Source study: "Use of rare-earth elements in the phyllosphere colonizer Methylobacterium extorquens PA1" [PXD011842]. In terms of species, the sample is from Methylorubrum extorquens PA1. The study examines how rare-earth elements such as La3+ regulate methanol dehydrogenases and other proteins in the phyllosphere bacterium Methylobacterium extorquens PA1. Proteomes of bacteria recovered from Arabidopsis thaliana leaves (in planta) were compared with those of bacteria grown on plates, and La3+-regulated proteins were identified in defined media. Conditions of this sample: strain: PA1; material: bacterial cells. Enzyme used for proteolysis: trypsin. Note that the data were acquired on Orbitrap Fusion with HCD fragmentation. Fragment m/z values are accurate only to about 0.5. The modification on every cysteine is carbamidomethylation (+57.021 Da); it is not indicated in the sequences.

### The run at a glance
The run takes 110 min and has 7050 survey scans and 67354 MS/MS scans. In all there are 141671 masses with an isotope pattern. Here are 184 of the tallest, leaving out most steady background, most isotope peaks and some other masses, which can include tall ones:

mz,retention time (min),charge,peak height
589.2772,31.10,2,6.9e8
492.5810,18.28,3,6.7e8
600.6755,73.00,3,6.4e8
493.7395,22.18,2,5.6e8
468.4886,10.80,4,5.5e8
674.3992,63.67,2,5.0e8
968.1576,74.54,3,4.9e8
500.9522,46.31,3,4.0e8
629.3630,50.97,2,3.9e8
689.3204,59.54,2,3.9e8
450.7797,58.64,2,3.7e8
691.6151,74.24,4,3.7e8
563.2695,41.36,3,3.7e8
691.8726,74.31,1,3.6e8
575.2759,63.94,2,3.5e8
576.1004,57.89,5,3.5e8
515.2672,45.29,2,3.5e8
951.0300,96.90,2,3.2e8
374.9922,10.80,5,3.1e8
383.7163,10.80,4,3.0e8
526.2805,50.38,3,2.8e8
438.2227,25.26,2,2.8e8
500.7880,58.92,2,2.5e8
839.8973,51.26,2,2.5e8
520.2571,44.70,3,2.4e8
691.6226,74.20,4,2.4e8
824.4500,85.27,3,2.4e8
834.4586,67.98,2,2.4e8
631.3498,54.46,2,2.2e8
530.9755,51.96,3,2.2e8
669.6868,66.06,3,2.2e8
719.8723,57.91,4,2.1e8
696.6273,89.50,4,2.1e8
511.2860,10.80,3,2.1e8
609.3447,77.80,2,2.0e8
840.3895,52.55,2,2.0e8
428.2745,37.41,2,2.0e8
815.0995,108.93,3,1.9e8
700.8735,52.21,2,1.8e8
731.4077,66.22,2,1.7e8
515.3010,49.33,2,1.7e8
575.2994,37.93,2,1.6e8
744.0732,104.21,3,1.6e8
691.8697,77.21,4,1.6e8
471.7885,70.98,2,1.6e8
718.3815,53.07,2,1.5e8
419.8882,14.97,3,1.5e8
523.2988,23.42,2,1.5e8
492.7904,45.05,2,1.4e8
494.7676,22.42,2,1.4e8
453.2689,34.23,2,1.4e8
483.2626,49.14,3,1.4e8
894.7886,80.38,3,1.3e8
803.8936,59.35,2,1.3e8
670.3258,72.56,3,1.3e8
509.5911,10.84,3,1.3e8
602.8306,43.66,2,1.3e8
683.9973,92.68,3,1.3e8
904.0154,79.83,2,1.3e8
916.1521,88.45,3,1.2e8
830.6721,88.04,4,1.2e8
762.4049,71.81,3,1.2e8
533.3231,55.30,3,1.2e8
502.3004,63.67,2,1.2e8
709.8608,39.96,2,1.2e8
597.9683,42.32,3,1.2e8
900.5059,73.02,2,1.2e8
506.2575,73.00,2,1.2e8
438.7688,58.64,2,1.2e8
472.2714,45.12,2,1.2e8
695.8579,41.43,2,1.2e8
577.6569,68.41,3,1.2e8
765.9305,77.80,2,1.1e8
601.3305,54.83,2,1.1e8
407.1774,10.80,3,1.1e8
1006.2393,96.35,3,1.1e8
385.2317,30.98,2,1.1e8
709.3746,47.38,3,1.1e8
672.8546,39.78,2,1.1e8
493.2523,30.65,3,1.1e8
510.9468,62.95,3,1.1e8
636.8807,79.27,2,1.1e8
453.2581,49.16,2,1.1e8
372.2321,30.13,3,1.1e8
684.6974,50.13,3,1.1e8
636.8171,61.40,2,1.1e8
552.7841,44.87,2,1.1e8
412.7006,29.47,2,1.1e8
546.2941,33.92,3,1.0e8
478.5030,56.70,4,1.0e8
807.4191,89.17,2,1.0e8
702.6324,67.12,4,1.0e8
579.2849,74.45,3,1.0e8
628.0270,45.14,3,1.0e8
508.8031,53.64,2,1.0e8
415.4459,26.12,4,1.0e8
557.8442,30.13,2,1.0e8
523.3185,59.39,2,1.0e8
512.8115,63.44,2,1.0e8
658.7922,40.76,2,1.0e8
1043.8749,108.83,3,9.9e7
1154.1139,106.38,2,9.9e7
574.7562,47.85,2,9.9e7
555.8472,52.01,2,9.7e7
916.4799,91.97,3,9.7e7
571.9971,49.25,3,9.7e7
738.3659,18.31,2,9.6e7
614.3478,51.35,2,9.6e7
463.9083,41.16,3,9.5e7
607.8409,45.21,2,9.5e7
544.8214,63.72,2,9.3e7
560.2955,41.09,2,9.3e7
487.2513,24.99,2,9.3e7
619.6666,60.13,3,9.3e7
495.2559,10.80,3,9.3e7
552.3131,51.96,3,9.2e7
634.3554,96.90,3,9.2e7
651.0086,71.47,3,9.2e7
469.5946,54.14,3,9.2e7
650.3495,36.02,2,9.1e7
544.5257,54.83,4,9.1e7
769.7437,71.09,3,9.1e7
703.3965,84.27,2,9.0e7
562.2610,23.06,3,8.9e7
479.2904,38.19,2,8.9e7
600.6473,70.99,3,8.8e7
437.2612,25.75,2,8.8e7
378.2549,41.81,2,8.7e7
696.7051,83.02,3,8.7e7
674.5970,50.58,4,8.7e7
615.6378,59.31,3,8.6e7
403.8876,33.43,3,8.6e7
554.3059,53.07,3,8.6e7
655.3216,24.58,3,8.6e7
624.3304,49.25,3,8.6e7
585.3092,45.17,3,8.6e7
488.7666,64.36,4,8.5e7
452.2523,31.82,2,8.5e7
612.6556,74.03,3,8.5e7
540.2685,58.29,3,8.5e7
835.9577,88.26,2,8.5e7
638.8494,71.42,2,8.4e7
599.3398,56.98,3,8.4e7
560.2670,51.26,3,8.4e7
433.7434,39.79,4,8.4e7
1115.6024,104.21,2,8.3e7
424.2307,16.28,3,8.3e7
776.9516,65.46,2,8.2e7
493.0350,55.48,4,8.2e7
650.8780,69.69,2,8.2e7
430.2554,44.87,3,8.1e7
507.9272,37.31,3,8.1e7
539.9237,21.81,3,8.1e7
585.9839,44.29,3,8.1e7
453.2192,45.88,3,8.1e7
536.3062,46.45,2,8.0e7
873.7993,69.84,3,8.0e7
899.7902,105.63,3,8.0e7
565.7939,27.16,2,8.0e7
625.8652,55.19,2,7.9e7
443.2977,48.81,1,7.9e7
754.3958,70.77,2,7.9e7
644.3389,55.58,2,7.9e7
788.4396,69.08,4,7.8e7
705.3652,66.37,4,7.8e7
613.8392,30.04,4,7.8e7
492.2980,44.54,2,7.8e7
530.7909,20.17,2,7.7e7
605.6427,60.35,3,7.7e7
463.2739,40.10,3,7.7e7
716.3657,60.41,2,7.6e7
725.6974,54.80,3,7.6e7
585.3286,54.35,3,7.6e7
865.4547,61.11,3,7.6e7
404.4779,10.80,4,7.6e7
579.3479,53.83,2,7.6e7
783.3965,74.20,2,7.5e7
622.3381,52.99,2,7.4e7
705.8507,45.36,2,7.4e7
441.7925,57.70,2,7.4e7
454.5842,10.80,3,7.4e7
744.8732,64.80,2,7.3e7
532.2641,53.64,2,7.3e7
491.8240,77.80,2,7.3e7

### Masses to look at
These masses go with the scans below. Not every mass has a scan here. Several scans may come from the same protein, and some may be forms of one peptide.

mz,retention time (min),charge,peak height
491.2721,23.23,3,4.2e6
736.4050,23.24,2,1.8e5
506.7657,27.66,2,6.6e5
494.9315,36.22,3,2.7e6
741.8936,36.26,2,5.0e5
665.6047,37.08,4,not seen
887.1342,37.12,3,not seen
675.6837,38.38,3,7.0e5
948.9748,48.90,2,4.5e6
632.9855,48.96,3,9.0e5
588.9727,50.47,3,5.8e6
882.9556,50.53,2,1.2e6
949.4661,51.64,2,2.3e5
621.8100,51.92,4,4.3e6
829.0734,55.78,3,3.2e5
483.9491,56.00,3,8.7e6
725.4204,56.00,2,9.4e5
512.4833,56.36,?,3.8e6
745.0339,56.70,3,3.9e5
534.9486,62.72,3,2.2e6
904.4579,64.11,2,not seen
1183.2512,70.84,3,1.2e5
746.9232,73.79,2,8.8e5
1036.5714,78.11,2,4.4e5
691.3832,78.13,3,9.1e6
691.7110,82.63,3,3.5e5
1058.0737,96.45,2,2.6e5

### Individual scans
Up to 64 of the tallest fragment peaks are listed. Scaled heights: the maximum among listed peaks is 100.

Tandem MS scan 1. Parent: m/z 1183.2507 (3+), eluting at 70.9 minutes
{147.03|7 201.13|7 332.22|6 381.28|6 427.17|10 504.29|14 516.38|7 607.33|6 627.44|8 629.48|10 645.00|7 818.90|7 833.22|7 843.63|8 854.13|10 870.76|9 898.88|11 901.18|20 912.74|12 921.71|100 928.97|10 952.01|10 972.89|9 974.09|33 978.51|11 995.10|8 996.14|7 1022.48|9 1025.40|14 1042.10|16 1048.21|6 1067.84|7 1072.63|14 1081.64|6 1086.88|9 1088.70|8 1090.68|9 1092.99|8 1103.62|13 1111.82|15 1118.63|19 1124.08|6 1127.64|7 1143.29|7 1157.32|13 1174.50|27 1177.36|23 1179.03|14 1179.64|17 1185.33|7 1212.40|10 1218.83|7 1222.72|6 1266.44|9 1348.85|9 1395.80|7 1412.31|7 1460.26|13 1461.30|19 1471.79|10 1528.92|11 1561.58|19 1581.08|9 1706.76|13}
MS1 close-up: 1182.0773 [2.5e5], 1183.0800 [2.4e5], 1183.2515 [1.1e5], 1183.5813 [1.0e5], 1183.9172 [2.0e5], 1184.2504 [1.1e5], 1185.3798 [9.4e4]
Rank 1: EIALSDPKEEPVRVYDPSGPYTETDAAIDLEK (fairly high)
Peak identities:
y1 +K 147.03
y4 +DLE 504.29
y16 1706.76
y16^2+ 854.13
y22^2+ 1218.83
y24^3+ +EE 898.88
y26^2+ +PK 1460.26
y26^3+ 974.09
y28^2+ +SD 1561.58
b4 427.17
b6 +SD 629.48
b16^2+ 921.71
b19^2+ +PSG 1042.10
b20^2+ +P 1090.68
b22^2+ +YT 1222.72
b16-H2O^2+ 912.74
b20-H2O^2+ 1081.64
parent-H2O^3+ 1177.36

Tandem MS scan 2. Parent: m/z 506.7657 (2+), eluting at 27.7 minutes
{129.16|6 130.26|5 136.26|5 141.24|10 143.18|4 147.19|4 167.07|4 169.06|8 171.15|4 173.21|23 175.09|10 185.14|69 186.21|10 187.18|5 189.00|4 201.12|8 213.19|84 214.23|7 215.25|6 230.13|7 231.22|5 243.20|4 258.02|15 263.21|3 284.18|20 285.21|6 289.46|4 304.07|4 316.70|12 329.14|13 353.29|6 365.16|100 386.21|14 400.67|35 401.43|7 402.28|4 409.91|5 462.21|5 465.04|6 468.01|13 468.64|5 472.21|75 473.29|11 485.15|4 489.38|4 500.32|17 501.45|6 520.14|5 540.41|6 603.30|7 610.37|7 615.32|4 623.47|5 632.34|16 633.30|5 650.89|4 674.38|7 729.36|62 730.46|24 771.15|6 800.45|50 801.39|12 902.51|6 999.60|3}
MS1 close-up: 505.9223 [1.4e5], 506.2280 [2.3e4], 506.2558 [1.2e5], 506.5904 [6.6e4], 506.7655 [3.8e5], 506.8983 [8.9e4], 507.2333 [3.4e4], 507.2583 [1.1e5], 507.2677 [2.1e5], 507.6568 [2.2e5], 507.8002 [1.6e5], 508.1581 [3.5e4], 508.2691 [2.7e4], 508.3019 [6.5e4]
Rank 1: LVAPCPAER (high)
Peak identities:
y1 +R 175.09
y2 +E 304.07
y4 +PA 472.21
y5 +C 632.34
y5^2+ 316.70
y6 +P 729.36
y6^2+ 365.16
y7 +A 800.45
y7^2+ 400.67
b2 +LV 213.19
b3 +A 284.18
y5-NH3 615.32
a2 185.14
a4 353.29
a6 610.37
y4 iso1 473.29
y5 iso1 633.30
y6 iso1 730.46
y7 iso1 801.39

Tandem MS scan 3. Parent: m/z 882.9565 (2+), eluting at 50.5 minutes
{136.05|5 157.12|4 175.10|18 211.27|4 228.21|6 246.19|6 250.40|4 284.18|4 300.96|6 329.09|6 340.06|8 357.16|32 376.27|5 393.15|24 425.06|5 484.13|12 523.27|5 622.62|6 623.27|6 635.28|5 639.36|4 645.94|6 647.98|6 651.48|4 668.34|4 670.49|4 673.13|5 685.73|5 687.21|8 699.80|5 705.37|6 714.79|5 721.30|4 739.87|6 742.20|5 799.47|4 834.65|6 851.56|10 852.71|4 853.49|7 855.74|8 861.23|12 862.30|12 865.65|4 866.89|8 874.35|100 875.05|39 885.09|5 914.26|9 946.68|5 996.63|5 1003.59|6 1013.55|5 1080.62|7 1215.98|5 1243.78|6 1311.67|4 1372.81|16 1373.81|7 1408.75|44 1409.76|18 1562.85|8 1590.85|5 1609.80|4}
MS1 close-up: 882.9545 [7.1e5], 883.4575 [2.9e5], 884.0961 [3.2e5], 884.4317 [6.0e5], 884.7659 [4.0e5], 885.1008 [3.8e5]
Rank 1: RAEPGQLVTQYEFAR (high)
Peak identities:
y1 +R 175.10
y2 +A 246.19
y3 +F 393.15
y7 914.26
y8 +V 1013.55
y11 +GQL 1311.67
y12 +P 1408.75
b3 +RAE 357.16
b6 +PGQ 639.36
b8 +LV 851.56
b10 +TQ 1080.62
b11 +Y 1243.78
b12 +E 1372.81
b12^2+ 687.21
y1-H2O 157.12
y3-NH3 376.27
y5-NH3 668.34
y8-NH3 996.63
b2-NH3 211.27
b3-NH3 340.06
a3 329.09
a14 1562.85
parent-H2O^2+ 874.35
imm. Y 136.05
b8 iso1 852.71
b12 iso1 1373.81
y12 iso1 1409.76

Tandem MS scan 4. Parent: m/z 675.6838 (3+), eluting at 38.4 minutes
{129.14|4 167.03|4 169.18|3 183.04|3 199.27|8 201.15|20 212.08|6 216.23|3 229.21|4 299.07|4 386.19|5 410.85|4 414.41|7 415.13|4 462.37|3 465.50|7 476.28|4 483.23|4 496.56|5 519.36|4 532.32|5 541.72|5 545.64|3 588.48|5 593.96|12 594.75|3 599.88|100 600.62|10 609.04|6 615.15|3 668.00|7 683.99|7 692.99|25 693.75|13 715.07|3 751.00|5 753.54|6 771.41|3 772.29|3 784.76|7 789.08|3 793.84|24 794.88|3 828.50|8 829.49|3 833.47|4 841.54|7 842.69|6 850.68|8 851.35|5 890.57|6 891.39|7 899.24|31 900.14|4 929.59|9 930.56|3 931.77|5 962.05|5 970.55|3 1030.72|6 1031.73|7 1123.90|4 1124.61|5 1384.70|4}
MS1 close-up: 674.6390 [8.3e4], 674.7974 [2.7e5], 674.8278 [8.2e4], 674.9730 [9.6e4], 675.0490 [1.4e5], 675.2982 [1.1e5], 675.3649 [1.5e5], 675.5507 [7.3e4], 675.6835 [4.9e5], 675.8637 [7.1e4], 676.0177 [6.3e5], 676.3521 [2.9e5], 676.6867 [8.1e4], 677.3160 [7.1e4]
Rank 1: DLPNSNPASVTTGPVQGSRK (fairly high)
Peak identities:
y7 771.41
y8 +G 828.50
y9 +T 929.59
y10 +T 1030.72
y12^2+ +SV 609.04
y14 +PA 1384.70
y14^2+ 692.99
y16^2+ +SN 793.84
y17^2+ +N 850.68
y18^2+ +P 899.24
b2 +DL 229.21
y1-H2O 129.14
y7-H2O 753.54
y18-H2O^3+ 593.96
a2 201.15
y8 iso1 829.49
y9 iso1 930.56

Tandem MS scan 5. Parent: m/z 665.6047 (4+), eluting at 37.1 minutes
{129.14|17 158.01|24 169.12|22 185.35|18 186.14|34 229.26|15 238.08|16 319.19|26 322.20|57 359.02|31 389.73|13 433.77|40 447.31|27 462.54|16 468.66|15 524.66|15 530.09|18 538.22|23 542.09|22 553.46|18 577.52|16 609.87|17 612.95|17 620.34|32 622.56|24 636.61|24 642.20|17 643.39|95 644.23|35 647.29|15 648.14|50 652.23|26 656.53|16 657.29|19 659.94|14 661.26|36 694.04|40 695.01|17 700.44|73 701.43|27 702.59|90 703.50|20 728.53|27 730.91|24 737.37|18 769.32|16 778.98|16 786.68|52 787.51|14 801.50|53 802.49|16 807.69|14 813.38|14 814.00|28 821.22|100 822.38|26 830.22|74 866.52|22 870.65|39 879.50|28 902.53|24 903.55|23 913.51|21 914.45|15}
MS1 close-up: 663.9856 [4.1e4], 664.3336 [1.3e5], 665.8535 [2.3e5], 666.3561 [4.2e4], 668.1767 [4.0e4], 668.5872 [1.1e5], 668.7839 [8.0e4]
Rank 1: NAPVRPKDLPNSNPASVTTGPVQGSR (fairly high)
Peak identities:
y3 +GSR 319.19
y4 +Q 447.31
y6 +PV 643.39
y6^2+ 322.20
y7 +G 700.44
y8 +T 801.50
y9 +T 902.53
b2 +NA 186.14
b13^2+ 702.59
b16^2+ +PAS 830.22
b17^2+ +V 879.50
b2-NH3 169.12
b16-H2O^2+ 821.22
b17-H2O^2+ 870.65
y16^2+ or b15^2+ 786.68
parent-H2O^4+ 661.26
y6 iso1 644.23
y7 iso1 701.43
y8 iso1 802.49

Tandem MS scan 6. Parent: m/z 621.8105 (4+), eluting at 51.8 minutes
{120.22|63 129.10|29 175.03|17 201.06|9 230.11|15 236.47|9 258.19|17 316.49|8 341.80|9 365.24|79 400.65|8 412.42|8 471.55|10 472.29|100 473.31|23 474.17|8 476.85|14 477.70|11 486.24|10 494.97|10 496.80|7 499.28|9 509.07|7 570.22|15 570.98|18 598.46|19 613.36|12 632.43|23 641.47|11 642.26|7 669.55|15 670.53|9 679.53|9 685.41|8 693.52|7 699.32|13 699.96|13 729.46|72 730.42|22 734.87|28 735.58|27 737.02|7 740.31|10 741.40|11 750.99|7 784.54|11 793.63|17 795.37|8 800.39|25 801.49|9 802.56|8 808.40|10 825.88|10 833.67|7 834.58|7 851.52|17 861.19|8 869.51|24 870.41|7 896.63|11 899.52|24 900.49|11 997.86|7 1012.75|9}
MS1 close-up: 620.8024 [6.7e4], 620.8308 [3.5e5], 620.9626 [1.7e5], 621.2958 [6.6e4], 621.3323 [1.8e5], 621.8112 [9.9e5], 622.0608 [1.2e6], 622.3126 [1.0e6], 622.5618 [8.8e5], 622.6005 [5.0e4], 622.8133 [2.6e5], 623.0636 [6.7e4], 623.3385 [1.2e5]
Relative to scan 2, this peptide measures about 1471.70 Da heavier. Recurring here: that scan's y4, y5, y6, y6^2+, y7 and y7^2+.
Rank 1: EVKPEDNGFAAADKLVAPCPAER (high)
Peak identities:
y4 472.29
y5 +C 632.43
y6 +P 729.46
y6^2+ 365.24
y7 +A 800.39
y7^2+ 400.65
y8 +V 899.52
y13^2+ 699.32
y14^2+ +A 734.87
y15^2+ +F 808.40
b8 869.51
b9^2+ +F 509.07
b14^2+ 737.02
b15^2+ +L 793.63
b7-NH3 795.37
b8-H2O 851.52
b11-H2O^2+ or y10^2+ 570.98
b15-H2O^2+ or a7 784.54
imm. F 120.22
y4 iso1 473.31
y6 iso1 730.42
y7 iso1 801.49
b8 iso1 870.41
y8 iso1 900.49

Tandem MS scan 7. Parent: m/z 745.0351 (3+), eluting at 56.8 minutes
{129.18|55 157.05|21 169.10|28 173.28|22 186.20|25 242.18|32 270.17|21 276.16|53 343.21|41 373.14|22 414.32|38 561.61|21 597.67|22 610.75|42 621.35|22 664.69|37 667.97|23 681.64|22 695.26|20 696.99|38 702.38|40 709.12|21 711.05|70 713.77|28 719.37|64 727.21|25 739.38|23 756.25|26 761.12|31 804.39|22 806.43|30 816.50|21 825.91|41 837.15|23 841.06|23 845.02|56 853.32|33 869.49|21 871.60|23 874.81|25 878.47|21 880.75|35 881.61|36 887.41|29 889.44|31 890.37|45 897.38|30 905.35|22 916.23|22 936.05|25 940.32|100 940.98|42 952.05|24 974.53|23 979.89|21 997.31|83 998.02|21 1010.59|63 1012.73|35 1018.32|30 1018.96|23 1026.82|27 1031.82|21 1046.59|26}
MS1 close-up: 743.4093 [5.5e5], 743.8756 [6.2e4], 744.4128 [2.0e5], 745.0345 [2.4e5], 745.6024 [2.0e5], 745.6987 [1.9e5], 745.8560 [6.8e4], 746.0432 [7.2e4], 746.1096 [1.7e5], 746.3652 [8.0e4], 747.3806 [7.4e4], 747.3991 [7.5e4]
Rank 1: AGIITEEMIYVAHRENACR (fairly high)
Peak identities:
y11^2+ 695.26
y14^2+ +EEM 889.44
y15^2+ +T 940.32
y16^3+ +I 664.69
y17^3+ +I 702.38
b2 +AG 129.18
b3 +I 242.18
b10^2+ 561.61
b11^2+ +V 610.75
y1-H2O 157.05
parent-H2O^3+ 739.38

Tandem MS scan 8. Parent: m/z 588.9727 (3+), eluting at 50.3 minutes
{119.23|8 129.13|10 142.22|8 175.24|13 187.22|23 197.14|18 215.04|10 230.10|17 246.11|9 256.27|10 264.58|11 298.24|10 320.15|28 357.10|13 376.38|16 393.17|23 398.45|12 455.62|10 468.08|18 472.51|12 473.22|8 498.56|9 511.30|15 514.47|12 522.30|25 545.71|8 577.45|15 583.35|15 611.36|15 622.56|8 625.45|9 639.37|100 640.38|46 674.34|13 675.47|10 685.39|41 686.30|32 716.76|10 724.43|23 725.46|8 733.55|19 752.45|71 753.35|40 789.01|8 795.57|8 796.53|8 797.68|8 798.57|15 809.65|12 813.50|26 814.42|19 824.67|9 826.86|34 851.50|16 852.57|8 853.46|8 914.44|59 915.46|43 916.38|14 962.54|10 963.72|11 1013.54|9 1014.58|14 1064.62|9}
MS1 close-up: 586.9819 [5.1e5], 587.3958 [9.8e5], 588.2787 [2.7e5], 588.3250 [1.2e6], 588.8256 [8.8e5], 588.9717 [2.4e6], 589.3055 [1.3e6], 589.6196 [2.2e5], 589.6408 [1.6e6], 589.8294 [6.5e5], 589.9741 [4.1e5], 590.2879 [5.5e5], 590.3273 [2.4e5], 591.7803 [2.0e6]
The same neutral mass as scan 3, at another charge and at about the same time. Shared peaks include scan 3's b6, b8, y1, y2, y3, y7 and y8.
Rank 1: RAEPGQLVTQYEFAR (high)
Peak identities:
y1 +R 175.24
y2 +A 246.11
y3 +F 393.17
y3^2+ 197.14
y4 +E 522.30
y5 +Y 685.39
y6 +Q 813.50
y7 +T 914.44
y8 +V 1013.54
b5 511.30
b5^2+ 256.27
b6 +Q 639.37
b6^2+ 320.15
b7 +L 752.45
b8 +V 851.50
b11^2+ +TQY 622.56
a1 129.13
a6 611.36
parent-H2O^3+ 583.35
b6 iso1 640.38
b7 iso1 753.35
b8 iso1 852.57
y7 iso1 915.46

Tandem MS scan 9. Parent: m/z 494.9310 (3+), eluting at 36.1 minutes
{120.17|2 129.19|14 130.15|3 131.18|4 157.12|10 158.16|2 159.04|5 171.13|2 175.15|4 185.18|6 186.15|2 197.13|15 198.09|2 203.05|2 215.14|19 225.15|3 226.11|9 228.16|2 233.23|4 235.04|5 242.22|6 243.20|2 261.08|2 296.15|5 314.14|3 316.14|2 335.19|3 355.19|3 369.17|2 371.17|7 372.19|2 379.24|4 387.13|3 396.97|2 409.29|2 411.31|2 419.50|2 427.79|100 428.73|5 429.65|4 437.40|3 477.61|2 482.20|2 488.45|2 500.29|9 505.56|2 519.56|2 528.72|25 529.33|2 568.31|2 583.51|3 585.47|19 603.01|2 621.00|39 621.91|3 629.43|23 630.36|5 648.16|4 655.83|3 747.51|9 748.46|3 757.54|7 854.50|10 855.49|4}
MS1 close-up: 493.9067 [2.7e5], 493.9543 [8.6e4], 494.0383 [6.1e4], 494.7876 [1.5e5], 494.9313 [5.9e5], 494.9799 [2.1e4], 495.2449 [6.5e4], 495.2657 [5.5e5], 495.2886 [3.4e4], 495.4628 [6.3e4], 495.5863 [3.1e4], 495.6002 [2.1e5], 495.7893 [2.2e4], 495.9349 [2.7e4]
Rank 1: EIALSDPKEEPVR (high)
Peak identities:
y1 +R 175.15
y4 +EPV 500.29
y6 +KE 757.54
y6^2+ 379.24
y9^2+ +SDP 528.72
y10^2+ +L 585.47
y11^2+ +A 621.00
b3 +EIA 314.14
y1-H2O 157.12
b2-H2O 225.15
b2-NH3 226.11
b4-H2O 409.29
a2 215.14
y7^2+ or b8^2+ 427.79
y5 or b6 629.43
y7 or b8 854.50

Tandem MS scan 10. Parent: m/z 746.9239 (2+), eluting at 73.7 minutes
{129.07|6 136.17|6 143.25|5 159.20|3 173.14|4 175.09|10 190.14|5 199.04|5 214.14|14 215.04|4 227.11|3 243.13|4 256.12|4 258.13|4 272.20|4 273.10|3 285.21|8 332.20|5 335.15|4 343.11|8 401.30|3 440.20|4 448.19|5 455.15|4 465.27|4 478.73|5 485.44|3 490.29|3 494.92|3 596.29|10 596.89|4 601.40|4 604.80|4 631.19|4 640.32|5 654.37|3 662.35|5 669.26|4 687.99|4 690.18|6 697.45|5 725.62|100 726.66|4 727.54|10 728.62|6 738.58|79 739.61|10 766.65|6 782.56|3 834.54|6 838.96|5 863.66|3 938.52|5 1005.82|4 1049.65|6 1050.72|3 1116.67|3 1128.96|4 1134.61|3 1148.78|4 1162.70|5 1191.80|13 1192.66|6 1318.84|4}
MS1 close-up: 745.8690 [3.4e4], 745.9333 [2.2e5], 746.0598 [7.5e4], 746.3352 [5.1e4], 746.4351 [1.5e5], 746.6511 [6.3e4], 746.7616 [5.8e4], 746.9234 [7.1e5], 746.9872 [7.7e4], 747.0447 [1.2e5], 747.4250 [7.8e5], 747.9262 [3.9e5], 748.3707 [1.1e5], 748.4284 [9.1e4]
Rank 1: (carb)-GLAPVREPWIVGR (medium)
Peak identities:
y1 +R 175.09
y6 727.54
b2 +(carb)-GL 214.14
b3 +A 285.21
b8 863.66
b9 +W 1049.65
b10 +I 1162.70
b12 +VG 1318.84
y10-NH3 1191.80
y10-H2O^2+ or y10-NH3^2+ 596.29
imm. W 159.20
y6 iso1 728.62
b9 iso1 1050.72
y10-NH3 iso1 1192.66

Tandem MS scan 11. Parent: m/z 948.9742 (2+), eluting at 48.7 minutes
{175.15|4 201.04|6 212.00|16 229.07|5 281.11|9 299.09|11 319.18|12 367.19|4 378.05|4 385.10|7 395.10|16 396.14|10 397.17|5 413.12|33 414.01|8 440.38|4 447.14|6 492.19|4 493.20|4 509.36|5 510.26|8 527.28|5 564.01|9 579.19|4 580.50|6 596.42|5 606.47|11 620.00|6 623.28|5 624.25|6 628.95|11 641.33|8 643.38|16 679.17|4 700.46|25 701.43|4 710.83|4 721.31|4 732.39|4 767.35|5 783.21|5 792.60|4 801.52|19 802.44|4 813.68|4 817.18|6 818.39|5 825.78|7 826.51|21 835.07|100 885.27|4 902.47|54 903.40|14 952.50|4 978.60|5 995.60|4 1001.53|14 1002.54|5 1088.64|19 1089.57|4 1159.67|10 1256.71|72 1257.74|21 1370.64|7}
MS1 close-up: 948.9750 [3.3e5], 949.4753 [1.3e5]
Compared with scan 4, the neutral mass is about 128.10 Da lighter. Recurring here: scan 4's b2. Shifted by that mass: scan 4's y7 to 643.38 (y6 here), y8 to 700.46 (y7 here), y9 to 801.52 (y8 here), y10 to 902.47 (y9 here), y14 to 1256.71 (y13 here).
Rank 1: DLPNSNPASVTTGPVQGSR (high)
Peak identities:
y1 +R 175.15
y3 +GS 319.18
y4 +Q 447.14
y6 +PV 643.38
y7 +G 700.46
y8 +T 801.52
y9 +T 902.47
y10 +V 1001.53
y11 +S 1088.64
y12 +A 1159.67
y12^2+ 580.50
y13 +P 1256.71
y13^2+ 628.95
y14 +N 1370.64
y17^2+ +PNS 835.07
b2 +DL 229.07
b4 +PN 440.38
b5 +S 527.28
b6 +N 641.33
b10 995.60
b5-H2O 509.36
b5-NH3 510.26
b6-H2O 623.28
b6-NH3 624.25
b7-NH3 721.31
b10-NH3 978.60
y7 iso1 701.43
y8 iso1 802.44
y9 iso1 903.40
y10 iso1 1002.54
y11 iso1 1089.57
y13 iso1 1257.74

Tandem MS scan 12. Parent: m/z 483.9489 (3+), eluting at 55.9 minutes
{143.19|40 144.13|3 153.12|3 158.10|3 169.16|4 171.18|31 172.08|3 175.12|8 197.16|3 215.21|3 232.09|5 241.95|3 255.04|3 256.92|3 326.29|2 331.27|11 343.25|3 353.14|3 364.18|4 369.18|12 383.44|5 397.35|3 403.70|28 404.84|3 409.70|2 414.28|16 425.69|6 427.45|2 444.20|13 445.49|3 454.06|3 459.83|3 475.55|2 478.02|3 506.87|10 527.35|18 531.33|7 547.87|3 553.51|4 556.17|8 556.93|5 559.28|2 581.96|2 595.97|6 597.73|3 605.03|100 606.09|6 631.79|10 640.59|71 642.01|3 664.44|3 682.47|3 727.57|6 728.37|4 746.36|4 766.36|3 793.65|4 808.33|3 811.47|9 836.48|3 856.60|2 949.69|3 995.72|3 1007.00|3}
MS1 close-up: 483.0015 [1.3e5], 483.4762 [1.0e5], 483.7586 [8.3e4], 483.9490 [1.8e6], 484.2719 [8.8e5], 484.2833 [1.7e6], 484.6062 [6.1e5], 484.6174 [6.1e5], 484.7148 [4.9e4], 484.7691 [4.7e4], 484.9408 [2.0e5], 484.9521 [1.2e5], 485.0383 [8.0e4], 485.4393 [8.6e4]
Rank 1: GLAPVREPWIVGR (high)
Peak identities:
y1 +R 175.12
y2 +G 232.09
y3 +V 331.27
y4 +I 444.20
y6 +PW 727.57
y7 +E 856.60
y8^2+ +R 506.87
y9^2+ +V 556.17
y10^2+ +P 605.03
y10^3+ 403.70
y11^2+ +A 640.59
b2 +GL 171.18
b2-H2O 153.12
a2 143.19
y11-H2O^2+ or y11-NH3^2+ 631.79

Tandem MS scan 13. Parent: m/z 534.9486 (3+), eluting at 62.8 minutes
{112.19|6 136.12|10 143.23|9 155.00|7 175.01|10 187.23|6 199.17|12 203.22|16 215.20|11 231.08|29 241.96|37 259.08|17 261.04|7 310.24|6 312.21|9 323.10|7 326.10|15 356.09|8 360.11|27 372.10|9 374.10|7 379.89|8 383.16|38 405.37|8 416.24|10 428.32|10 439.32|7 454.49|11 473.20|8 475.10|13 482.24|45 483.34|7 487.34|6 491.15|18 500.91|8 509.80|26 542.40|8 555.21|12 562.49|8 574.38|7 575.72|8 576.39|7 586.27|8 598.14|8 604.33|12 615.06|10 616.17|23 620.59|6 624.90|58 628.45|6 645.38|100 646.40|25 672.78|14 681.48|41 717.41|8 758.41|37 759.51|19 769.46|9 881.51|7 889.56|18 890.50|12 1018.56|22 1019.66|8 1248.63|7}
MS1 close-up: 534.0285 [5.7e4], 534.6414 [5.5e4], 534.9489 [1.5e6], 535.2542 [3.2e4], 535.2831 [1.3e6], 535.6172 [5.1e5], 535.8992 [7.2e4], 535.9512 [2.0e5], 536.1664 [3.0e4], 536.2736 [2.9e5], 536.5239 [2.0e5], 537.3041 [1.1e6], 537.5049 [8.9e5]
Relative to scan 7, the neutral mass is about 630.26 Da lighter. Moved by the same mass, divided by the ion's charge: scan 7's y11^2+ to 379.89 (y6^2+ here), y14^2+ to 574.38 (y9^2+ here), y15^2+ to 624.90 (y10^2+ here).
Rank 1: AGIITEEMIYVAHR (high)
Peak identities:
y1 +R 175.01
y2 +H 312.21
y3 +A 383.16
y4 +V 482.24
y5 +Y 645.38
y5^2+ 323.10
y6 +I 758.41
y6^2+ 379.89
y7 +M 889.56
y8 +E 1018.56
y8^2+ 509.80
y9^2+ +E 574.38
y10 +T 1248.63
y10^2+ 624.90
y11^2+ +I 681.48
y8-H2O^2+ 500.91
y4^2+ or b3 241.96
imm. Y 136.12
y4 iso1 483.34
y6 iso1 759.51
y7 iso1 890.50
y8 iso1 1019.66

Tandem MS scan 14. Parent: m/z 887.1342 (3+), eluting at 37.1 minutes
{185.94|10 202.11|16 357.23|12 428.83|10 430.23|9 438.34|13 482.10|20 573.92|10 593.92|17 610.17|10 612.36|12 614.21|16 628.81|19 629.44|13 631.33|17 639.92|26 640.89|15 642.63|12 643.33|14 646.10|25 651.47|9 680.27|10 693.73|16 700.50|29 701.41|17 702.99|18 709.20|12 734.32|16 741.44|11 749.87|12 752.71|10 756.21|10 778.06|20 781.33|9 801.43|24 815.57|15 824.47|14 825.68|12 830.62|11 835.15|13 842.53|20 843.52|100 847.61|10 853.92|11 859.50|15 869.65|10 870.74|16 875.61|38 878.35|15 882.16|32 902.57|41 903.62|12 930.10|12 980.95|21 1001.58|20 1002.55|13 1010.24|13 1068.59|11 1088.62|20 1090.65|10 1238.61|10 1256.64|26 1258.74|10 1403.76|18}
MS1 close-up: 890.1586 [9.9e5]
The same neutral mass as scan 5, at another charge and at about the same time. Recurring here: that scan's y6, y7, y8 and y9.
Rank 1: NAPVRPKDLPNSNPASVTTGPVQGSR (fairly high)
Peak identities:
y6 643.33
y7 +G 700.50
y8 +T 801.43
y9 +T 902.57
y10 +V 1001.58
y13 +PAS 1256.64
y13^2+ 628.81
y17^2+ 835.15
b13 1403.76
b18^2+ 930.10
y4-NH3 430.23
y25-H2O^3+ or y25-NH3^3+ 843.52
y11 or b10 1088.62
y7 iso1 701.41
y9 iso1 903.62
y10 iso1 1002.55

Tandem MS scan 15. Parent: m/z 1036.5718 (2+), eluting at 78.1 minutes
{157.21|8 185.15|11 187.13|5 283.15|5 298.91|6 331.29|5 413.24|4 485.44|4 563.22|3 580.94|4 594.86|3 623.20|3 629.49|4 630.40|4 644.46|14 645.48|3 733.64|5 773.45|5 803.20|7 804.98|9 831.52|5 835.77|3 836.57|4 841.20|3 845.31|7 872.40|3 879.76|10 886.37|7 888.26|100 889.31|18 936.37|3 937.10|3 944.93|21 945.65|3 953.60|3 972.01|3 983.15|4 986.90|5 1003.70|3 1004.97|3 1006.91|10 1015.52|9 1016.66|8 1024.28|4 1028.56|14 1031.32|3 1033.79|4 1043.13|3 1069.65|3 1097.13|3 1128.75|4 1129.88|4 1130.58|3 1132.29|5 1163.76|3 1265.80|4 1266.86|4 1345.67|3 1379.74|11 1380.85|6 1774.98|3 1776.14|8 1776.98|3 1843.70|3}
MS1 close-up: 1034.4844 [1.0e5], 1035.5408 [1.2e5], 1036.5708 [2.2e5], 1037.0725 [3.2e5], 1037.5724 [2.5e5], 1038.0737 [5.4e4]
Rank 1: AIIPANINHLELEPMAIGR (high)
Peak identities:
y6 644.46
y7 +E 773.45
y8 +L 886.37
y9 +E 1015.52
y10 +L 1128.75
y11 +H 1265.80
y12 +N 1379.74
y16 1774.98
y16^2+ 888.26
y17^2+ +I 944.93
b2 +AI 185.15
b6-NH3 563.22
parent-NH3^2+ 1028.56
y6 iso1 645.48
y10 iso1 1129.88
y11 iso1 1266.86
y12 iso1 1380.85

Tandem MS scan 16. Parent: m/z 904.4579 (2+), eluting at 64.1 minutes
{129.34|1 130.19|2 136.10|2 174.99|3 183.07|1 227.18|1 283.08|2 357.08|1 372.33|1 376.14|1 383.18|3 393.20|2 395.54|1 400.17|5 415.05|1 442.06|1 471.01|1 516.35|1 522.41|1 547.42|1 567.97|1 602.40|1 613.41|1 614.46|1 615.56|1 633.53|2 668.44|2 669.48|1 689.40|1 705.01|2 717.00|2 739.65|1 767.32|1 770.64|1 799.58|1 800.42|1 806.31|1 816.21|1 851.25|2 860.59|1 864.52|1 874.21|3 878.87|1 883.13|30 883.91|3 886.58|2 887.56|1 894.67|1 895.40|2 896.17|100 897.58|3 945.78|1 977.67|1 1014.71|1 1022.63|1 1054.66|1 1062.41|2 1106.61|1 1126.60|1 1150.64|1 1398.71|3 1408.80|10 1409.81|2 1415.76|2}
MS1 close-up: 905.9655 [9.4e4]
Rank 1: (carb)-RAEPGQLVTQYEFAR (very low)
Peak identities:
y1 +R 174.99
y3 +FA 393.20
y12 1408.80
b3 +(carb)-RAE 400.17
y7-NH3 897.58
b3-NH3 383.18
b12-NH3 1398.71
y12 iso1 1409.81

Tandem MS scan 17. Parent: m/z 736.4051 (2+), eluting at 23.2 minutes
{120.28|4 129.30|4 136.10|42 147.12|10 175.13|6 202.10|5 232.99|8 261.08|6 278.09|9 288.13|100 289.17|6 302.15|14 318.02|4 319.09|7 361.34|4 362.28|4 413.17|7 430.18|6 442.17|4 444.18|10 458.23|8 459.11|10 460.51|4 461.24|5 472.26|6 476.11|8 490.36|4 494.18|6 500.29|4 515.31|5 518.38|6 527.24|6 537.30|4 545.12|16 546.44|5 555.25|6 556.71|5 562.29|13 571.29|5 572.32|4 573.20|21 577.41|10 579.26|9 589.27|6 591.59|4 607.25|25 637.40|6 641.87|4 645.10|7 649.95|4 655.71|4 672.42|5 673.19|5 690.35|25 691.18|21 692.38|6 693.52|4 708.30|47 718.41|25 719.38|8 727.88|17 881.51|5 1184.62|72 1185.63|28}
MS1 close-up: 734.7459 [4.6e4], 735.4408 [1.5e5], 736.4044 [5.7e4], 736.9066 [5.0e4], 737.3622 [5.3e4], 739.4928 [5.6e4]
Rank 1: KVYAEAPGRPDIR (fairly high)
Peak identities:
y1 +R 175.13
y2 +I 288.13
y4 +PD 500.29
y8 881.51
y12^2+ 672.42
b11 1184.62
b4-H2O 444.18
b5-H2O 573.20
imm. Y 136.10
b11 iso1 1185.63

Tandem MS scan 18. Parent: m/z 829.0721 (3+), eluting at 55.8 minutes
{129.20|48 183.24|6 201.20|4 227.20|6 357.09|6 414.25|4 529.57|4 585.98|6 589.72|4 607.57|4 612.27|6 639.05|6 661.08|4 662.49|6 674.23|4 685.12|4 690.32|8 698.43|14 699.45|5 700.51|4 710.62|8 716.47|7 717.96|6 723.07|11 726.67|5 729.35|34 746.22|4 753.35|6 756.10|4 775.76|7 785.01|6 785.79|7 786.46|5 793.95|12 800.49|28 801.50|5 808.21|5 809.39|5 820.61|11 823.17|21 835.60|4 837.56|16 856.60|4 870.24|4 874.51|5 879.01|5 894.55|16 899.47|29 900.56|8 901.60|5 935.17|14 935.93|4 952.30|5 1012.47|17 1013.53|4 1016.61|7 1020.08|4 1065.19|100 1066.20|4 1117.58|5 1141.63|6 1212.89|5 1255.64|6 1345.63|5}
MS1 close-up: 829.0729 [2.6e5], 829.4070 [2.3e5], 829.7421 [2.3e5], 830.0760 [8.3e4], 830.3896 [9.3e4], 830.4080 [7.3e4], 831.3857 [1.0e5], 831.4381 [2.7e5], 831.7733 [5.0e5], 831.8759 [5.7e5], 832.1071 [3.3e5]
Compared with scan 6, the neutral mass is about 0.98 Da heavier. Shared peaks include that scan's b15^2+, y6, y7 and y8.
Rank 1: EVKPEDN(deam)GFAAADKLVAPCPAER (medium)
Peak identities:
y6 729.35
y7 +A 800.49
y8 +V 899.47
y9 +L 1012.47
y11 +DK 1255.64
y17^2+ 894.55
y19^2+ +ED 1016.61
y20^2+ +P 1065.19
b6 698.43
b13 1345.63
b15^2+ +KL 793.95
b17^2+ +VA 879.01
b11-H2O 1141.63
a2 201.20
parent-H2O^3+ 823.17
y7 iso1 801.50
y8 iso1 900.56
y9 iso1 1013.53

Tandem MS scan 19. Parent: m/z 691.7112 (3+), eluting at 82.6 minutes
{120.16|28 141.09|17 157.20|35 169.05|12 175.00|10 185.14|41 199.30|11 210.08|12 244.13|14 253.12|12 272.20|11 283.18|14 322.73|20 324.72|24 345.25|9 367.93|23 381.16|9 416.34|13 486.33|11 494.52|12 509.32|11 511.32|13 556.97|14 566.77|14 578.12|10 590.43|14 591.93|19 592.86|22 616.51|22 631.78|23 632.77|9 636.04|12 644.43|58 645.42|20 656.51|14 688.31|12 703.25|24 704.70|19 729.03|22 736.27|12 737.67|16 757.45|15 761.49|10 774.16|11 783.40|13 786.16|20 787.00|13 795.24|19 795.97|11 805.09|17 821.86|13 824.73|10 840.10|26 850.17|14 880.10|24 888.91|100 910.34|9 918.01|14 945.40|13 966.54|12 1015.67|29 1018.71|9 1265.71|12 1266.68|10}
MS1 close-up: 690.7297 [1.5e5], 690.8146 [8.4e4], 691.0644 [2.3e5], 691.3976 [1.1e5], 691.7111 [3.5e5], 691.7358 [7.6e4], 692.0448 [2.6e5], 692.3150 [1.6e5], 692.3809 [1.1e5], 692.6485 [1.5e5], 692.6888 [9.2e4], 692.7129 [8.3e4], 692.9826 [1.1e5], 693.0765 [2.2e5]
Rank 1: AIIPAN(deam)INHLELEPMAIGR (low); else AIIPANIN(deam)HLELEPMAIGR (low)
The site of the modification is ambiguous.
Peak identities (best match):
y1 +R 175.00
y3 +IG 345.25
y4 +A 416.34
y6 +PM 644.43
y6^2+ 322.73
y9 +ELE 1015.67
y11 +HL 1265.71
y15^2+ 840.10
y16^2+ +P 888.91
y16^3+ 592.86
b2 +AI 185.14
a2 or y1-H2O 157.20
y17^2+ or b9 945.40
y6 iso1 645.42
y11 iso1 1266.68

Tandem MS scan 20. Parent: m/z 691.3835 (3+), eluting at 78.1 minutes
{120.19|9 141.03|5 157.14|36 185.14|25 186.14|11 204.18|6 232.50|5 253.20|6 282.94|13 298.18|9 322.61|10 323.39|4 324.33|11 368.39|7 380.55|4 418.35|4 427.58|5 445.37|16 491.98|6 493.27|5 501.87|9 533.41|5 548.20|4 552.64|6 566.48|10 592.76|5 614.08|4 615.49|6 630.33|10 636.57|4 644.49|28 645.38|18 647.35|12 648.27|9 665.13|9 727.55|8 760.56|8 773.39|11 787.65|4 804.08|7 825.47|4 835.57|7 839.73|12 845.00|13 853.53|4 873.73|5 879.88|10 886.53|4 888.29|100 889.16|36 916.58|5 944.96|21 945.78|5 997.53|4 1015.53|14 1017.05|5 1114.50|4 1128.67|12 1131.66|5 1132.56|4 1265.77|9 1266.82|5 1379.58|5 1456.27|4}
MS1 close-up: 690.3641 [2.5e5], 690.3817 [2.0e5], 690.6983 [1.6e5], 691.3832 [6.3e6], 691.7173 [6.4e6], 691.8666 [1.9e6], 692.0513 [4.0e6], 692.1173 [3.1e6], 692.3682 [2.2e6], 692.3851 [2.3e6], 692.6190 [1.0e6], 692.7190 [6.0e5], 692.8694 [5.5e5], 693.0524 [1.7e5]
The same neutral mass as scan 15, at another charge and at about the same time. Recurring here: scan 15's y6, y7, y8, y9, y10, y11, y16^2+ and y17^2+.
Rank 1: AIIPANINHLELEPMAIGR (high)
Peak identities:
y6 644.49
y6^2+ 322.61
y7 +E 773.39
y8 +L 886.53
y9 +E 1015.53
y10 +L 1128.67
y11 +H 1265.77
y14^2+ +NIN 804.08
y15^2+ +A 839.73
y16^2+ +P 888.29
y17^2+ +I 944.96
y17^3+ 630.33
b2 +AI 185.14
b3 +I 298.18
y9-H2O 997.53
a2 or y1-H2O 157.14
y11 iso1 1266.82

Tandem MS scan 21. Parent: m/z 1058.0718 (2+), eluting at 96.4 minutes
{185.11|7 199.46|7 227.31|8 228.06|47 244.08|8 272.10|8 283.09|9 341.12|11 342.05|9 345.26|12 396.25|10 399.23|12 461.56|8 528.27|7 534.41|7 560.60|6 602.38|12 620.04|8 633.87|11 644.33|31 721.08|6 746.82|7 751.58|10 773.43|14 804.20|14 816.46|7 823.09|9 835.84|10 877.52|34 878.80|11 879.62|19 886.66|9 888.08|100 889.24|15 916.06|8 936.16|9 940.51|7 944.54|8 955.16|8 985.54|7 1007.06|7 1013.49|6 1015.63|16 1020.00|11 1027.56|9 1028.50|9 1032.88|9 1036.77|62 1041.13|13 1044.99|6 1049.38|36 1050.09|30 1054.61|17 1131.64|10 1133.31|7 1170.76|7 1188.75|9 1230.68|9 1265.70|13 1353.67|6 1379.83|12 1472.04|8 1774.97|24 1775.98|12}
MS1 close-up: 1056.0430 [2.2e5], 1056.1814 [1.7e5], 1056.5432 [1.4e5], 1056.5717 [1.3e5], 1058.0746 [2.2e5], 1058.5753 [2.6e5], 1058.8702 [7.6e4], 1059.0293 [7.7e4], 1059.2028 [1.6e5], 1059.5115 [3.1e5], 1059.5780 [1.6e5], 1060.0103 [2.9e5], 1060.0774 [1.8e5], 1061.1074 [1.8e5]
Relative to scan 15, this peptide measures about 43.00 Da heavier. Recurring here: that scan's y7, y8, y9, y11, y12, y16, y16^2+ and y17^2+. Shifted by that mass: scan 15's b2 to 228.06.
Rank 1: (carb)-AIIPANINHLELEPMAIGR (medium)
Peak identities:
y3 +IGR 345.26
y6 +PMA 644.33
y7 +E 773.43
y8 +L 886.66
y9 +E 1015.63
y11 +HL 1265.70
y12 +N 1379.83
y13^2+ +I 746.82
y14^2+ +N 804.20
y16 +PA 1774.97
y16^2+ 888.08
y17^2+ +I 944.54
b2 +(carb)-AI 228.06
b3 +I 341.12
b13 1472.04
y4-NH3 399.23
parent-H2O^2+ 1049.38
y16 iso1 1775.98

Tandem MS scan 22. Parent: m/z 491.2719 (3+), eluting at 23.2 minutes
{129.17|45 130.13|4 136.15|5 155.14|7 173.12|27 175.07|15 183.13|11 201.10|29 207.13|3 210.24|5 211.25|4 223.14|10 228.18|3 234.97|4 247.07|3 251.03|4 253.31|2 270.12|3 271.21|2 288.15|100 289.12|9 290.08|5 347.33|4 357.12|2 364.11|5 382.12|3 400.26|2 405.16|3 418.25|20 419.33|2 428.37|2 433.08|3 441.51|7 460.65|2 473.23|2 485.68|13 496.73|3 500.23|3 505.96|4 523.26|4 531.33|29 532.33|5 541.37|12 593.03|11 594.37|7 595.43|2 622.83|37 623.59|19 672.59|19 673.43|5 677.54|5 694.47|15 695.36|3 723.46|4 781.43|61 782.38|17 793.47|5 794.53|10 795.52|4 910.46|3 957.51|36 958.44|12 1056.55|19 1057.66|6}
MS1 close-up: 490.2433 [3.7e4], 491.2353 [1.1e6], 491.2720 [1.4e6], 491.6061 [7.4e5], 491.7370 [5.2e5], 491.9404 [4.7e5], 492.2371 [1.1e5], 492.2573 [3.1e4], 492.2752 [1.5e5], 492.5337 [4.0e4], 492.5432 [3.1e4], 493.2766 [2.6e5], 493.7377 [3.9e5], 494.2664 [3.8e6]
The same neutral mass as scan 17, in a different charge state and at about the same time. The peaks in common include scan 17's y1, y2, y4 and y12^2+.
Rank 1: KVYAEAPGRPDIR (high)
Peak identities:
y1 +R 175.07
y2 +I 288.15
y4 +PD 500.23
y8^2+ 441.51
y9^2+ +E 505.96
y10^2+ +A 541.37
y11^2+ +Y 622.83
y12^2+ +V 672.59
b2 +KV 228.18
b11^2+ 593.03
b2-H2O 210.24
parent-H2O^3+ 485.68
imm. Y 136.15

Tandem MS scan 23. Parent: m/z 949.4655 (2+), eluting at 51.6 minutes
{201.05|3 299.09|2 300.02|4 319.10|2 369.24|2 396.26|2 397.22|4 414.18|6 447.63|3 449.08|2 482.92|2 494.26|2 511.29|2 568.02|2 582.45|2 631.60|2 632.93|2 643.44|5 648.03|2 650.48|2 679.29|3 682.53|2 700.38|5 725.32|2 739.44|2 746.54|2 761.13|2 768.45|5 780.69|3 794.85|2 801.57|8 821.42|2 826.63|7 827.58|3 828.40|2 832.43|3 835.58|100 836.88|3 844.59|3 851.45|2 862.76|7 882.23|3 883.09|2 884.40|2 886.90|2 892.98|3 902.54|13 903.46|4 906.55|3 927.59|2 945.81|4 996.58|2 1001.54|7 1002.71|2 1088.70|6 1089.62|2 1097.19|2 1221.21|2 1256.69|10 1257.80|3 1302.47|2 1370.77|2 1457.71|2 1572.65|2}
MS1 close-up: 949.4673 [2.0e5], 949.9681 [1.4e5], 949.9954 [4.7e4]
Against scan 11, the neutral mass is about 0.98 Da heavier. Shared peaks include that scan's y6, y7, y8, y9, y10, y11 and y13.
Rank 1: DLPN(deam)SNPASVTTGPVQGSR (fairly high)
Peak identities:
y6 643.44
y7 +G 700.38
y8 +T 801.57
y9 +T 902.54
y10 +V 1001.54
y11 +S 1088.70
y13 +PA 1256.69
y16 +N(deam)SN 1572.65
y17^2+ +P 835.58
b7 739.44
b10 +ASV 996.58
a2 201.05
y9 iso1 903.46
y10 iso1 1002.71
y11 iso1 1089.62
y13 iso1 1257.80

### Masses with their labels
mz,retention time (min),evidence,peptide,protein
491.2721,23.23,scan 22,KVYAEAPGRPDIR,thiC
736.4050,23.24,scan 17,KVYAEAPGRPDIR,thiC
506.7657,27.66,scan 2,LVAPCPAER,thiC
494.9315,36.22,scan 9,EIALSDPKEEPVR,thiC
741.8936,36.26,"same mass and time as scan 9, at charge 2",EIALSDPKEEPVR,thiC
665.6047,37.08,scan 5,NAPVRPKDLPNSNPASVTTGPVQGSR,thiC
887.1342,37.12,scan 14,NAPVRPKDLPNSNPASVTTGPVQGSR,thiC
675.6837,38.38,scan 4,DLPNSNPASVTTGPVQGSRK,thiC
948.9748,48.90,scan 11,DLPNSNPASVTTGPVQGSR,thiC
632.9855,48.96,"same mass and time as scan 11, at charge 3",DLPNSNPASVTTGPVQGSR,thiC
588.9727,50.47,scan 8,RAEPGQLVTQYEFAR,thiC
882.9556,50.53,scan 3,RAEPGQLVTQYEFAR,thiC
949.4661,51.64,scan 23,DLPN(deam)SNPASVTTGPVQGSR,thiC
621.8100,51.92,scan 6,EVKPEDNGFAAADKLVAPCPAER,thiC
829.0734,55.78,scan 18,EVKPEDN(deam)GFAAADKLVAPCPAER (uncertain),"thiC, if the peptide is right"
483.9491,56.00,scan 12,GLAPVREPWIVGR,thiC
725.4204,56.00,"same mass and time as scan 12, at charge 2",GLAPVREPWIVGR,thiC
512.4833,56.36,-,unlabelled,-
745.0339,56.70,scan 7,AGIITEEMIYVAHRENACR,thiC
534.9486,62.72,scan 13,AGIITEEMIYVAHR,thiC
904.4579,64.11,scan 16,(carb)-RAEPGQLVTQYEFAR (only a guess),"thiC, if the peptide is right"
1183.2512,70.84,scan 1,EIALSDPKEEPVRVYDPSGPYTETDAAIDLEK,thiC
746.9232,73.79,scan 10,(carb)-GLAPVREPWIVGR (uncertain),"thiC, if the peptide is right"
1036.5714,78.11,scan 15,AIIPANINHLELEPMAIGR,thiC
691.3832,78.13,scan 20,AIIPANINHLELEPMAIGR,thiC
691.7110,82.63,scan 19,AIIPAN(deam)INHLELEPMAIGR (site uncertain),thiC
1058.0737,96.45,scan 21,(carb)-AIIPANINHLELEPMAIGR (uncertain),"thiC, if the peptide is right"

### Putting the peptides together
- Scans 1, 2, 3, 4, 5, 6, 7, 8, 9, 11, 12, 13, 14, 15, 17, 19, 20, 22 and 23: 13 peptides of Phosphomethylpyrimidine synthase (thiC, B7KV83, Methylorubrum extorquens). These scans cover residues 2-40, 45-89, 98-120, 124-157 and 196-214 of its 630 residues. Scans 10, 16, 18 and 21 may belong here too.